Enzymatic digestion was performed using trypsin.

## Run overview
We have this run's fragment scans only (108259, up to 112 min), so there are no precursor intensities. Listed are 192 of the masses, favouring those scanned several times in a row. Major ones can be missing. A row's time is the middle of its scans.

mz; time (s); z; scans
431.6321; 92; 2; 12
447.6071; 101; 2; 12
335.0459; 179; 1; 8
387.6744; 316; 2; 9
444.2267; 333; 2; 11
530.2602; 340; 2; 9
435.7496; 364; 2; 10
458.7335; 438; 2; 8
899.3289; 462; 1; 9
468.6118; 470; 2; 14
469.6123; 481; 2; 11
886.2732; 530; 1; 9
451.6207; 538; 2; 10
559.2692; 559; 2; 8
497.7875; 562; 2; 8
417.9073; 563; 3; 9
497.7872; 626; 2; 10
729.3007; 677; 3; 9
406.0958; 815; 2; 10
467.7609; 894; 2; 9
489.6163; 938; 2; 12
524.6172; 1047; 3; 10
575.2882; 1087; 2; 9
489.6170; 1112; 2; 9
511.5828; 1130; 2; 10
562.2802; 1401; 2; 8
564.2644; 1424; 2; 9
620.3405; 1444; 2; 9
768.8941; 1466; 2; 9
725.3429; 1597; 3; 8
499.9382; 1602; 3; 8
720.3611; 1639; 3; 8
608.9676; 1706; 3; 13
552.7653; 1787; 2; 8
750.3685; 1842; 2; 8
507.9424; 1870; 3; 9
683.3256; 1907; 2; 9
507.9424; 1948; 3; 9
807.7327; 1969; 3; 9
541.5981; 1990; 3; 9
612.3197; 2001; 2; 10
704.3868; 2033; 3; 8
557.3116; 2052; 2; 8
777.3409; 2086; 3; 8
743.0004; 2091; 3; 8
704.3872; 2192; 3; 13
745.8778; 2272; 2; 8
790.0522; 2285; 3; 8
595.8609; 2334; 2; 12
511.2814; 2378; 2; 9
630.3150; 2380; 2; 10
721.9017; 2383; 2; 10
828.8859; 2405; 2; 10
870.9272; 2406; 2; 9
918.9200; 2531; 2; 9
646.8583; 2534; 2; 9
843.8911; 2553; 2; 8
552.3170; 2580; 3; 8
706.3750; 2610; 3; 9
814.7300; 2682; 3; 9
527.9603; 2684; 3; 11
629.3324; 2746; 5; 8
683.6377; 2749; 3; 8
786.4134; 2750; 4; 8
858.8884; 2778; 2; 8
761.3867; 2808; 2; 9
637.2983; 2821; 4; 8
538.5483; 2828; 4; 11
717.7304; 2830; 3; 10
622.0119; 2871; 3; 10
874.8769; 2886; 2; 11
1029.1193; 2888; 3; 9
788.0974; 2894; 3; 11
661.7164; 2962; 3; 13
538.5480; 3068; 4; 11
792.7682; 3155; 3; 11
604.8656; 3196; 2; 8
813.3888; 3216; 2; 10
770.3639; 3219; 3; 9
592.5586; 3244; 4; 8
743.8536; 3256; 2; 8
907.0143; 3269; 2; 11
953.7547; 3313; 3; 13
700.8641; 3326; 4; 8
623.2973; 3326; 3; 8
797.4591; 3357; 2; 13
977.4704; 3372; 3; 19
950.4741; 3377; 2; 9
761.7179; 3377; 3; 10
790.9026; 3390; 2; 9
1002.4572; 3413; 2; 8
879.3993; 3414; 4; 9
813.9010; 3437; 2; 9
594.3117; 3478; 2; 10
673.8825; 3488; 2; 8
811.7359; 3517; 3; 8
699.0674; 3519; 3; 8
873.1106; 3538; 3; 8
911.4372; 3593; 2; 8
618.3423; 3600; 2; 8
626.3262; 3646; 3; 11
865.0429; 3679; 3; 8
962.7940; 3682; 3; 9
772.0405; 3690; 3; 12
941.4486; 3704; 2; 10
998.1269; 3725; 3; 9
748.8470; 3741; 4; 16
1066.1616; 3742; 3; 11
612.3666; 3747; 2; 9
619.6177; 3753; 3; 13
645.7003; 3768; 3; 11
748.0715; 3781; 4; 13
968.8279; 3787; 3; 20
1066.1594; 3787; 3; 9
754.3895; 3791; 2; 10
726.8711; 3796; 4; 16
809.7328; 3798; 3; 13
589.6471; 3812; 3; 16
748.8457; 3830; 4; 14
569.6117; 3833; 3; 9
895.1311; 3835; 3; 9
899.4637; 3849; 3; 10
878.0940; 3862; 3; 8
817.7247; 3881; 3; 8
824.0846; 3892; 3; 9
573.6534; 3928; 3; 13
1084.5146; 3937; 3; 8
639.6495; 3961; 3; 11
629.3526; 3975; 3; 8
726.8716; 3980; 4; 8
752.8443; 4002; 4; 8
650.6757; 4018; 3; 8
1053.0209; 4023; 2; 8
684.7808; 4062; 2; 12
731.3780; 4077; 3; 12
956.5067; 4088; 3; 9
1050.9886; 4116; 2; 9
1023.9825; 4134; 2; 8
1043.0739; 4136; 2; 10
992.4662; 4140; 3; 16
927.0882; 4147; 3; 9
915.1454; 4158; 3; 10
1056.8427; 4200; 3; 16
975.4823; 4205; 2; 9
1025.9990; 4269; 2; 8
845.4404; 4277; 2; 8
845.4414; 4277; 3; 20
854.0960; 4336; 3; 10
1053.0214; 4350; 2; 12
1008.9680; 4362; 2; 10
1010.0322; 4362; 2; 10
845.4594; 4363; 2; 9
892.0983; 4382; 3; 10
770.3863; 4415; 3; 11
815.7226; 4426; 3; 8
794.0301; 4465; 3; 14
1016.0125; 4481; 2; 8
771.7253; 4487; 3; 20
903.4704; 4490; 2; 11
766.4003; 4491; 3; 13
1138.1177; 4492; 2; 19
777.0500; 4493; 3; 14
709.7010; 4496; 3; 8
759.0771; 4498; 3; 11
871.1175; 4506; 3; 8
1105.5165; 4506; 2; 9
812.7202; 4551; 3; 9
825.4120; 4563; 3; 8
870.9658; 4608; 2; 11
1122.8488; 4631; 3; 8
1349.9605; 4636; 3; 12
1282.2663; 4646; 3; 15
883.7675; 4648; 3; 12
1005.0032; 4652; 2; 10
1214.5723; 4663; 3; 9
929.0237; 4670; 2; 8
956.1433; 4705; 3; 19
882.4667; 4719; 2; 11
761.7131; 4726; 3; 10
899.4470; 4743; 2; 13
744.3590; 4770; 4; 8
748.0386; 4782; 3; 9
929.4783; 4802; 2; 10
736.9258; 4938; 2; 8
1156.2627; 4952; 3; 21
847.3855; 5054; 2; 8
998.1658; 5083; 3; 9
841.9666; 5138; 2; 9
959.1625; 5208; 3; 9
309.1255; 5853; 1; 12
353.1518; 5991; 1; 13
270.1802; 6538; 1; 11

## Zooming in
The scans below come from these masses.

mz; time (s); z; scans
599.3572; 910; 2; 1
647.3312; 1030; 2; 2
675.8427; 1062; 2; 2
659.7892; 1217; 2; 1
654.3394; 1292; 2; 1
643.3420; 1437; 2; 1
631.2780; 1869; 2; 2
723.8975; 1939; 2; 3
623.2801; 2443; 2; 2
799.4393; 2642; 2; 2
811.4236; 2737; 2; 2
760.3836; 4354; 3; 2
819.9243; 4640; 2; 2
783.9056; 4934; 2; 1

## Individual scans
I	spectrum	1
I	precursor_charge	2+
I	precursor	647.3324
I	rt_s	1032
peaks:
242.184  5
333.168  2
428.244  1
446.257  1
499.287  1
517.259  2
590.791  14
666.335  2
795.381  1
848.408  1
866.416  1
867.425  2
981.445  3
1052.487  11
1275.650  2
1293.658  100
Best match: LKADAEGYLGEK
Probability correct: 99%
Assigned peaks: b2 (242.184); b4 (428.244); y4 (446.257); b5 (499.287); y11^2 (590.791); y6 (666.335); y7 (795.381); b8 (848.408); y8 (866.416); y9 (981.445); y10 (1052.487); p (1293.658)

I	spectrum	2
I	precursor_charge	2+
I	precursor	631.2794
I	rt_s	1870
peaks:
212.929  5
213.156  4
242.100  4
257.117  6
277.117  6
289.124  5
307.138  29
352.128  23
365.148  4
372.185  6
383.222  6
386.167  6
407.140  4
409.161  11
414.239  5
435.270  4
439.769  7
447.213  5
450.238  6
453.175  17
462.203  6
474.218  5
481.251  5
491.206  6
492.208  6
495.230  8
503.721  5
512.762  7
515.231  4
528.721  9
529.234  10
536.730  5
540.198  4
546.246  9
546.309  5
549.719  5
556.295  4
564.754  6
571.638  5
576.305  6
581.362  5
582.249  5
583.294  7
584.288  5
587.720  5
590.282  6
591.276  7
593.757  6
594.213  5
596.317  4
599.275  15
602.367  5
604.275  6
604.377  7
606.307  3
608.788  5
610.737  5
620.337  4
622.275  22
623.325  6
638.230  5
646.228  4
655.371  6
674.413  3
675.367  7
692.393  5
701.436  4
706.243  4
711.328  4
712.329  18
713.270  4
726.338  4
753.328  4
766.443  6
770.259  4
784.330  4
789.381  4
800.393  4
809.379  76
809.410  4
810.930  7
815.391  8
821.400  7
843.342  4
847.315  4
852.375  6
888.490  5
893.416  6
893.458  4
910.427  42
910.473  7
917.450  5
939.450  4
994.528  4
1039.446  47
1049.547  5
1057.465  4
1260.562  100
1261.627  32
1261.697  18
Best match: GFM[Oxidation]TPEYIC[Carbamidomethyl]K
Probability correct: 99%
Assigned peaks: y2 (307.138); b3 (352.128); y7-NH3^2 (447.213); b4 (453.175); internal TPEY (491.206); y8^2 (529.234); y4 (583.294); y9-H2O^2 (593.757); p-CH4SO^2 (599.275); p-H2O^2 (622.275); y5 (712.329); y6 (809.379); y7-NH3 (893.416); y7 (910.427); y8-H2O (1039.446); y8 (1057.465)

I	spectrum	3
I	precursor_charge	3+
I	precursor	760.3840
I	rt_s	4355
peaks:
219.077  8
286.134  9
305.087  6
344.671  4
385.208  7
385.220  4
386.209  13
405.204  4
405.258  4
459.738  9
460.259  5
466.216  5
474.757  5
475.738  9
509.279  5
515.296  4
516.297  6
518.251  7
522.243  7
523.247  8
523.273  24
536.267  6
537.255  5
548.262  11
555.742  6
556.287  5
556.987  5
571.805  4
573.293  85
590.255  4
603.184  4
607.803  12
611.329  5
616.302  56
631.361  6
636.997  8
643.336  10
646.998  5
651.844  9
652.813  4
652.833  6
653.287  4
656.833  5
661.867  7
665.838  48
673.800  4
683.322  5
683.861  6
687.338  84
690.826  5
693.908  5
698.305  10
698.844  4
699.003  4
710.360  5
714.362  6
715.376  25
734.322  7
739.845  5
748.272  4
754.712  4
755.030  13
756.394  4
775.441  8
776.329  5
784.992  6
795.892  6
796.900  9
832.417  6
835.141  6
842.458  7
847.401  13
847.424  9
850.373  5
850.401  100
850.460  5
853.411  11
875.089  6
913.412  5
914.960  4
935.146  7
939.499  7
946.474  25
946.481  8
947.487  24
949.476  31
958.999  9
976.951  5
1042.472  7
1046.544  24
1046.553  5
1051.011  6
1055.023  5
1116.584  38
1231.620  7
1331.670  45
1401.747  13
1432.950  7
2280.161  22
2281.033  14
Best match: SMFRPDLVVADVVYNPAETR
Probability correct: 99%
Assigned peaks: b2 (219.077); internal VVAD (385.208); y3 (405.204); b4 (522.243); b9^2 (523.273); y5 (573.293); b11-NH3^2 (607.803); b11^2 (616.302); b12-H2O^2 (656.833); b12^2 (665.838); y6 (687.338); b13^2 (715.376); b6 (734.322); p-NH3^3 (754.712); b14^2 (796.900); b7 (847.424); y7 (850.401); b8 (946.481); y8 (949.476); b10 (1116.584); b11 (1231.620)

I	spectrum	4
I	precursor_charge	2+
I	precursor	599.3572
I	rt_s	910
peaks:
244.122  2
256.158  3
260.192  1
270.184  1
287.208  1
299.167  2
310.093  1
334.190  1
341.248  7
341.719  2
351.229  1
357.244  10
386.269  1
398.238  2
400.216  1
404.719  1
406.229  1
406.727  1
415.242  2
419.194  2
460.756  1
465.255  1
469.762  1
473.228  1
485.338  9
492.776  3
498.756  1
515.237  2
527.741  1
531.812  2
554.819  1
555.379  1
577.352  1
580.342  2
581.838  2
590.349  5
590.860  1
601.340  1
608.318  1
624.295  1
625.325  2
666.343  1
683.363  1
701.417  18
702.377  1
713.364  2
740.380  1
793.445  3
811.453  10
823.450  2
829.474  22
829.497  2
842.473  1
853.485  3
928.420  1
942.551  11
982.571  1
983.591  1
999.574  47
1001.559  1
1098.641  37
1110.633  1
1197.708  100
Best match: VVGLQTDKPLK
Probability correct: 99%
Assigned peaks: b3 (256.158); y2 (260.192); internal GLQ (299.167); b4-H2O (351.229); y3 (357.244); internal VGLQ (398.238); internal GLQT (400.216); y7-H2O^2 (406.229); y7-NH3^2 (406.727); y7^2 (415.242); b9-H2O^2 (460.756); b9^2 (469.762); internal QTDK (473.228); y4 (485.338); b6-H2O (580.342); p-H2O^2 (590.349); y6 (701.417); b7 (713.364); y7-H2O (811.453); b8-H2O (823.450); y7 (829.474); y8 (942.551); y9 (999.574); y10 (1098.641); p (1197.708)

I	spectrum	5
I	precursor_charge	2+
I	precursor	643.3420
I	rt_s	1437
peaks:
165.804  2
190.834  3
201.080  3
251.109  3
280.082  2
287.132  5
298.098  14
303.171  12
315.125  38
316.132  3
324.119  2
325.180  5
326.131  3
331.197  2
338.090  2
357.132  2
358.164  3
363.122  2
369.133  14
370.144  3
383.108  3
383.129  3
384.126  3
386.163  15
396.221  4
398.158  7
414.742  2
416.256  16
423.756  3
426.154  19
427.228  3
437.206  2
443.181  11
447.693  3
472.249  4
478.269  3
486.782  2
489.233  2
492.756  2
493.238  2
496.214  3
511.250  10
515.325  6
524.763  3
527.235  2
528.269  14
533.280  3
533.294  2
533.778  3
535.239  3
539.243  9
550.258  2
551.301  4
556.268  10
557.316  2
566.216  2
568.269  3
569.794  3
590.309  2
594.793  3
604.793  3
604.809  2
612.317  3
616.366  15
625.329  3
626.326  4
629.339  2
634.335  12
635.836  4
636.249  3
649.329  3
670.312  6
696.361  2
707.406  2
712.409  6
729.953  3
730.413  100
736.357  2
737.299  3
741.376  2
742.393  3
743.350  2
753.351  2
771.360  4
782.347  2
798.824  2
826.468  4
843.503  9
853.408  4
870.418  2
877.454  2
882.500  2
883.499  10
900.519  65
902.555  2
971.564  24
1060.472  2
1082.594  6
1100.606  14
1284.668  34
Best match: ANEAGINTVIQR
Probability correct: 99%
Assigned peaks: a3 (287.132); b3-NH3 (298.098); y2 (303.171); b3 (315.125); b4-NH3 (369.133); b4 (386.163); y3 (416.256); b5-NH3 (426.154); b5 (443.181); y4 (515.325); a6 (528.269); b6-NH3 (539.243); b6 (556.268); y5 (616.366); p-H2O^2 (634.335); b7 (670.312); y6-H2O (712.409); y6 (730.413); b8-H2O (753.351); b8 (771.360); y7-NH3 (826.468); y7 (843.503); b9-NH3 (853.408); b9 (870.418); y8-H2O (882.500); y8-NH3 (883.499); y8 (900.519); y9 (971.564); y10-H2O (1082.594); y10 (1100.606)

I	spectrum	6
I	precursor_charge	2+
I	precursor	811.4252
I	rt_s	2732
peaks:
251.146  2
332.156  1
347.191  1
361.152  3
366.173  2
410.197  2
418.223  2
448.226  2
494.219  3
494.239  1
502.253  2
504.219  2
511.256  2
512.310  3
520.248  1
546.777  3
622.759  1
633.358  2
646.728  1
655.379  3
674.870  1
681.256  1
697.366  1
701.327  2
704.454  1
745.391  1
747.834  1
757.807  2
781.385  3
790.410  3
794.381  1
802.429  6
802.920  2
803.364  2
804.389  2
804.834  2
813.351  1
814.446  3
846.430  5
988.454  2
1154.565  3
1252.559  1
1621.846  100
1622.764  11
Best match: HLDQAVIENALAAEK
Probability correct: 90%
Assigned peaks: b2 (251.146); y3 (347.191); b3 (366.173); y4 (418.223); b4 (494.239); p-H2O^2 (802.429); p-NH3^2 (802.920)

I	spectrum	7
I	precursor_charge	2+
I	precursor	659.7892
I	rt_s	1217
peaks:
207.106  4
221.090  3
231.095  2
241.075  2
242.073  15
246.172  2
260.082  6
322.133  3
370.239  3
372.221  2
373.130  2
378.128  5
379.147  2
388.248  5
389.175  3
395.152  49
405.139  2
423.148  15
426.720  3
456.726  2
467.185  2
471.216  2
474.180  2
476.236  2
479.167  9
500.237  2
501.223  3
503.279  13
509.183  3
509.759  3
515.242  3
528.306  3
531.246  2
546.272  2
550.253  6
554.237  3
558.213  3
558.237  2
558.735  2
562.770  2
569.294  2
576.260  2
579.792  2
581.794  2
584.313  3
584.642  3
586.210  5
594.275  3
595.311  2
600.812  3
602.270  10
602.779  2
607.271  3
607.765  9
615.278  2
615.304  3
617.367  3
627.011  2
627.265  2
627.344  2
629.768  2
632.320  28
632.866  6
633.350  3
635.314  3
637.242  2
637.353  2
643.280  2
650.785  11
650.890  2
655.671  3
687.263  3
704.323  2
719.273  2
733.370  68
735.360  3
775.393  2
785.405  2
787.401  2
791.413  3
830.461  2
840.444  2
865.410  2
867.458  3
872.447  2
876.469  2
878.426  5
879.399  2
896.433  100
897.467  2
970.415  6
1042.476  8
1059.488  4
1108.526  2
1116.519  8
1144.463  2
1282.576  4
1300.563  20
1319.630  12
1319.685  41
Best match: DSGYYTEDQIK
Probability correct: 99%
Assigned peaks: internal GY (221.090); internal TE (231.095); b3-H2O (242.073); b3 (260.082); y3-H2O (370.239); internal EDQ (373.130); y3 (388.248); a4 (395.152); b4-H2O (405.139); b4 (423.148); internal TEDQ (474.180); y4 (503.279); internal YTED (509.183); y9-NH3^2 (550.253); a5 (558.213); b5 (586.210); y10^2 (602.270); y5-NH3 (615.304); y5 (632.320); p-H2O^2 (650.785); b6 (687.263); y6 (733.370); y7-H2O (878.426); y7-NH3 (879.399); y7 (896.433); y8-NH3 (1042.476); y8 (1059.488); y9 (1116.519)

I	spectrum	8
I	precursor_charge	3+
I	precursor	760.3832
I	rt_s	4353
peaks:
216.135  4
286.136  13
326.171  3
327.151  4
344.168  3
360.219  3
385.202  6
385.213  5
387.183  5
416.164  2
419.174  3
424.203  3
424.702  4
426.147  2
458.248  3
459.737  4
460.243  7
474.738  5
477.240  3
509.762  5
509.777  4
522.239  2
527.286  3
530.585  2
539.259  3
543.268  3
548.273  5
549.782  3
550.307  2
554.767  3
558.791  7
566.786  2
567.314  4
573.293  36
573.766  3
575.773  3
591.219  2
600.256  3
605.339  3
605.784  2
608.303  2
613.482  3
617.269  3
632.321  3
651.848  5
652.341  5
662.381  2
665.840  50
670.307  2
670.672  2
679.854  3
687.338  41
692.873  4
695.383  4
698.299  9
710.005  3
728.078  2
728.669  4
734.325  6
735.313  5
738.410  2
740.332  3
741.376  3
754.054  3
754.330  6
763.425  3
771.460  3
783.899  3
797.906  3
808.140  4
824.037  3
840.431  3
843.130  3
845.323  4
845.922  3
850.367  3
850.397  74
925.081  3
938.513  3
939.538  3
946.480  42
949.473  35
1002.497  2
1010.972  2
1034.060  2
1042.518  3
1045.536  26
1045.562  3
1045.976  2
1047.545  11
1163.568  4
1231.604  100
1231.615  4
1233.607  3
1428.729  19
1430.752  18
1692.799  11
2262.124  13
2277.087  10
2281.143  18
Same precursor as scan 3 and at about the same time. Recurring here: that scan's b6, b8, b11, b12^2, y5, y6, y7 and y8.
Best match: SMFRPDLVVADVVYNPAETR
Probability correct: 99%
Assigned peaks: internal VAD (286.136); internal PDL (326.171); b7^2 (424.203); b10-H2O^2 (549.782); b10^2 (558.791); y5 (573.293); y10-NH3^2 (573.766); b12^2 (665.840); y6-NH3 (670.307); y6 (687.338); b6 (734.325); y7 (850.397); b8 (946.480); y8 (949.473); b18^2 (1002.497); b9 (1045.562); y10 (1163.568); b11 (1231.615)

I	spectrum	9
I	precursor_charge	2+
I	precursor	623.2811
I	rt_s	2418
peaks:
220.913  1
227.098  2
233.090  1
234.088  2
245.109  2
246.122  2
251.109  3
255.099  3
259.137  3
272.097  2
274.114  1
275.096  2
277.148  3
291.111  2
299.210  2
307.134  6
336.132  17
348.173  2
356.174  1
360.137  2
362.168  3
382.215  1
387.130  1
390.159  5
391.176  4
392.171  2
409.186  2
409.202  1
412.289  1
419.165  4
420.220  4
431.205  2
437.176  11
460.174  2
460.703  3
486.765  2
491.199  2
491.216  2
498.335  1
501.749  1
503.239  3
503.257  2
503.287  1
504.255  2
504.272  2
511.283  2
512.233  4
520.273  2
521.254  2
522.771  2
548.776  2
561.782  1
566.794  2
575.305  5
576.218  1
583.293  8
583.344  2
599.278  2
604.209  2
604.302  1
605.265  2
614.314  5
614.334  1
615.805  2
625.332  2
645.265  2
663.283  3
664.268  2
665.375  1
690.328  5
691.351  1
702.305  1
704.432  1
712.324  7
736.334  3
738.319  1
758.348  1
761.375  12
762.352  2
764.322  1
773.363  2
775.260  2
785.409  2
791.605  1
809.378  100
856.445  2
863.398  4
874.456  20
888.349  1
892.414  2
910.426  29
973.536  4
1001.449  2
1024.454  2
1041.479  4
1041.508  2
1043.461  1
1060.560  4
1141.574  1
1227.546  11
Relative to scan 2, this peptide measures about 16.00 Da lighter. The peaks in common include scan 2's y4, y5, y6 and y7. Moved by the same mass: that scan's b3 to 336.132, b4 to 437.176, y8 to 1041.479.
Best match: GFMTPEYIC[Carbamidomethyl]K
Probability correct: 99%
Assigned peaks: b3 (336.132); internal PEY (390.159); a4 (409.186); b4-H2O (419.165); y3 (420.220); b4 (437.176); y8-H2O^2 (512.233); y4 (583.293); b6-H2O (645.265); b6 (663.283); y5 (712.324); y6 (809.378); y7-H2O (892.414); y7 (910.426); y8-NH3 (1024.454); y8 (1041.479)

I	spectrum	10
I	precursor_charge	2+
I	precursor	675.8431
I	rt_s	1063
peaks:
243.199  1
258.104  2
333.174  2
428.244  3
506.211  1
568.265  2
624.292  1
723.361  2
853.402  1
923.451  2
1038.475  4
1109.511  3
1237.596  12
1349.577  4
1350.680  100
Best match: LKADAEGYLGE[Carbamidomethyl]K
Probability correct: 30%
Assigned peaks: internal ADA (258.104); y2 (333.174); b4 (428.244); y6 (723.361); y8 (923.451); y9 (1038.475); y10 (1109.511); y11 (1237.596); p (1350.680)

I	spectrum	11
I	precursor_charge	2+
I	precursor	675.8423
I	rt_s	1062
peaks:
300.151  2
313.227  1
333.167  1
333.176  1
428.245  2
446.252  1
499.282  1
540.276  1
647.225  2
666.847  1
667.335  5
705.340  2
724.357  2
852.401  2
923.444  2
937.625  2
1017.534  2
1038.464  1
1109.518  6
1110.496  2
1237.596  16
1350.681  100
Against scan 1, this peptide measures about 57.02 Da heavier. Shared peaks include that scan's b4, b5 and y4. Shifted by that mass: scan 1's y7 to 852.401, y8 to 923.444, y9 to 1038.464, y10 to 1109.518.
Best match: LKADAE[Carbamidomethyl]GYLGEK
Probability correct: 75%
Assigned peaks: internal LGE (300.151); b3 (313.227); y3 (333.176); b4 (428.245); y4 (446.252); b5 (499.282); p-H2O^2 (666.847); p-NH3^2 (667.335); b7-H2O (724.357); y7 (852.401); y8 (923.444); y9 (1038.464); y10 (1109.518); y11 (1237.596); p (1350.681)

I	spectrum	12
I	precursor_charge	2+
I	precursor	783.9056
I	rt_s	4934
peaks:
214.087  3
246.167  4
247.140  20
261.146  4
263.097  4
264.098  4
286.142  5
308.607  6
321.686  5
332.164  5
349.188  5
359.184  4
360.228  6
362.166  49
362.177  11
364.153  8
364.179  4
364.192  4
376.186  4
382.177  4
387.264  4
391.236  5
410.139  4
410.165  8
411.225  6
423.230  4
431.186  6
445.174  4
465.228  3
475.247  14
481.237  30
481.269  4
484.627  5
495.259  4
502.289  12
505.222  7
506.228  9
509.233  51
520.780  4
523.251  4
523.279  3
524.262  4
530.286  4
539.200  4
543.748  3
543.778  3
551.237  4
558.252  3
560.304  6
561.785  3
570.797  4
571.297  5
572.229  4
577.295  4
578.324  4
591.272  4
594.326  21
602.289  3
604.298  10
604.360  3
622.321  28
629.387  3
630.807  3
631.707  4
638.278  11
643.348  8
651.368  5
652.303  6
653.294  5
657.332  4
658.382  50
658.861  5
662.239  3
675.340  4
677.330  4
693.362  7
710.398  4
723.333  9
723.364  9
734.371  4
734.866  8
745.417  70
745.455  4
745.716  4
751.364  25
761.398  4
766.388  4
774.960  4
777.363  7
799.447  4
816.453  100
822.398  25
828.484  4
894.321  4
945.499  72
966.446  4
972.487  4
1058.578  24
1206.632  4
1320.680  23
Best match: VFDFLEASGVDVLR
Probability correct: 99%
Assigned peaks: b2 (247.140); b3 (362.166); internal DFL (376.186); y3 (387.264); internal FDF (410.165); a4 (481.237); y4 (502.289); internal DFLE (505.222); b4 (509.233); y10-H2O^2 (520.780); internal FDFL (523.251); y11-H2O^2 (594.326); b5-H2O (604.298); b5 (622.321); y6 (658.382); a6 (723.364); y13^2 (734.371); y7 (745.417); b6 (751.364); y8 (816.453); b7 (822.398); y9 (945.499); b9 (966.446); y10 (1058.578); y12 (1320.680)

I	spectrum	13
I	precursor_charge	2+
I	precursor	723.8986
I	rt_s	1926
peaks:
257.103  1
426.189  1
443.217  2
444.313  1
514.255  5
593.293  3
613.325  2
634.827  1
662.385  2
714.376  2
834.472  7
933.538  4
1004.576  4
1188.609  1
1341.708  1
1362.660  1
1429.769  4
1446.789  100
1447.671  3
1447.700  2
Best match: GKEQAVTASMAILK
Probability correct: 90%
Assigned peaks: b4-NH3 (426.189); b4 (443.217); y4 (444.313); b5 (514.255); b6 (613.325); y6 (662.385); b7 (714.376); y8 (834.472); y9 (933.538); y10 (1004.576); p (1446.789)

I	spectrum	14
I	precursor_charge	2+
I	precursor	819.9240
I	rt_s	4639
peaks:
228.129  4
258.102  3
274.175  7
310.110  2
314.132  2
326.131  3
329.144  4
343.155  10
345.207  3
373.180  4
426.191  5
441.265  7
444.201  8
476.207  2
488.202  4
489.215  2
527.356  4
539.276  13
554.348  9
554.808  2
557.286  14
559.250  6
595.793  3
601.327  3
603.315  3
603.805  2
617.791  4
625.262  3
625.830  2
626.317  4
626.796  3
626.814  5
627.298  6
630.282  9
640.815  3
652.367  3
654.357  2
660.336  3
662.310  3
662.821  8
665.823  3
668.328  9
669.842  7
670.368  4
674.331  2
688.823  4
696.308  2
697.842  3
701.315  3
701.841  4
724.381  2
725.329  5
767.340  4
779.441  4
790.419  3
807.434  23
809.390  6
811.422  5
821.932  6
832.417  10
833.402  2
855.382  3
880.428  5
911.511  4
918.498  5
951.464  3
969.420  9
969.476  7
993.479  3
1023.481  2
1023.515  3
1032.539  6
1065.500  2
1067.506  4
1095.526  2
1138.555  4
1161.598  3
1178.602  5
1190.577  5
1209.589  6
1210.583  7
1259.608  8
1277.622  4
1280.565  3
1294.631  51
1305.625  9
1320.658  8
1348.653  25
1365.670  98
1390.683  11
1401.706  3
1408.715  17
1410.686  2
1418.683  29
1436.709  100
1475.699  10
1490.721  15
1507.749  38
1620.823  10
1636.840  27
Best match: NLDTLLHPQFDAAAL
Probability correct: 99%
Assigned peaks: b2 (228.129); y3 (274.175); b3-NH3 (326.131); internal DAAA (329.144); b3 (343.155); y4 (345.207); b4-H2O (426.191); b4 (444.201); b5-H2O (539.276); b5 (557.286); internal PQFDA (559.250); internal PQFDAA (630.282); b6-H2O (652.367); b6 (670.368); b12-H2O^2 (674.331); y13-NH3^2 (697.842); b7-NH3 (790.419); b7 (807.434); p-NH3^2 (811.422); y8 (832.417); y9-H2O (951.464); y9 (969.476); b9 (1032.539); b10-H2O (1161.598); y11-NH3 (1178.602); b11-NH3 (1277.622); b11 (1294.631); b12-NH3 (1348.653); b12 (1365.670); a13 (1408.715); b13-H2O (1418.683); b13 (1436.709); b14-NH3 (1490.721); b14 (1507.749)

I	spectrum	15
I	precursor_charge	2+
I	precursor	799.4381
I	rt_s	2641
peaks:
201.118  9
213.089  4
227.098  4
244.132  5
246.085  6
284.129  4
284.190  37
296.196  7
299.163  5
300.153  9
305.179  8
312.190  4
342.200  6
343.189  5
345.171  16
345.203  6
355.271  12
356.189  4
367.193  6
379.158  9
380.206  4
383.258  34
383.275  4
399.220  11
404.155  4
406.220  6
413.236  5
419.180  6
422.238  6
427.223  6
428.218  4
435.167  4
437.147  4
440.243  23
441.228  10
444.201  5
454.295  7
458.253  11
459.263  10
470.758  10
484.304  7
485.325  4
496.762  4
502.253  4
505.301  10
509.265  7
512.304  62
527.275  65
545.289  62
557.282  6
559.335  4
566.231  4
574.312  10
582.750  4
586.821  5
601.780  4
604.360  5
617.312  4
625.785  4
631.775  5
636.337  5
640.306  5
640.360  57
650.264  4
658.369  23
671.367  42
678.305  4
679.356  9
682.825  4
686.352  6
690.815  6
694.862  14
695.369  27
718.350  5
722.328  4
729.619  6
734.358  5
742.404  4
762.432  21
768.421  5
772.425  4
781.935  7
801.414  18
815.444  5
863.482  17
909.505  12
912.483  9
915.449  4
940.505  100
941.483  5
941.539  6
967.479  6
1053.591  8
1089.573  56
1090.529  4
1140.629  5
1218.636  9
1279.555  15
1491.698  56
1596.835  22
Best match: [Carbamidomethyl]-VSTISLPTAPPATGTK
Probability correct: 70%
Assigned peaks: b2 (244.132); y3 (305.179); internal LPT (312.190); b3 (345.171); internal PTAP (367.193); internal SLPT (399.220); y4 (406.220); y9^2 (422.238); b4-H2O (440.243); b4 (458.253); y5-H2O (459.263); y10^2 (470.758); b5-H2O (527.275); b5 (545.289); y6-NH3 (557.282); y6 (574.312); b6-H2O (640.360); b6 (658.369); y7 (671.367); y8 (742.404); b9-H2O (909.505); y10 (940.505); y11 (1053.591); y12 (1140.629)

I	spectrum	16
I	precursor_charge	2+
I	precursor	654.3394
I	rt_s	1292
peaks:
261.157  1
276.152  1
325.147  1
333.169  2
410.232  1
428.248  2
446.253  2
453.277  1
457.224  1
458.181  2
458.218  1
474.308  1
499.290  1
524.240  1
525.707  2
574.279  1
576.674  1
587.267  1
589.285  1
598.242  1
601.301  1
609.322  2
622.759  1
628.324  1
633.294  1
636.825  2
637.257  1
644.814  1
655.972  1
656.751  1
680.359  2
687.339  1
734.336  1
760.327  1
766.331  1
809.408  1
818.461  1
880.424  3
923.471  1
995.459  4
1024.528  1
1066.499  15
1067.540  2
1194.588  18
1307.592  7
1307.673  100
Best match: unknown

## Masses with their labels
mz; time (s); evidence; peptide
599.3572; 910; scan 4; VVGLQTDKPLK
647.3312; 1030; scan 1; LKADAEGYLGEK
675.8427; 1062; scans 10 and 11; LKADAE[Carbamidomethyl]GYLGEK (uncertain)
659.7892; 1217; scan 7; DSGYYTEDQIK
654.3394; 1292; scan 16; unknown
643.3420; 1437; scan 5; ANEAGINTVIQR
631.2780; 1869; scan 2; GFM[Oxidation]TPEYIC[Carbamidomethyl]K
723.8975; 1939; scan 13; GKEQAVTASMAILK
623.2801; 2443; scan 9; GFMTPEYIC[Carbamidomethyl]K
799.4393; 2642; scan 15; [Carbamidomethyl]-VSTISLPTAPPATGTK (uncertain)
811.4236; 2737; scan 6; HLDQAVIENALAAEK
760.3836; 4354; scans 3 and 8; SMFRPDLVVADVVYNPAETR
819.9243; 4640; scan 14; NLDTLLHPQFDAAAL
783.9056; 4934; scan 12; VFDFLEASGVDVLR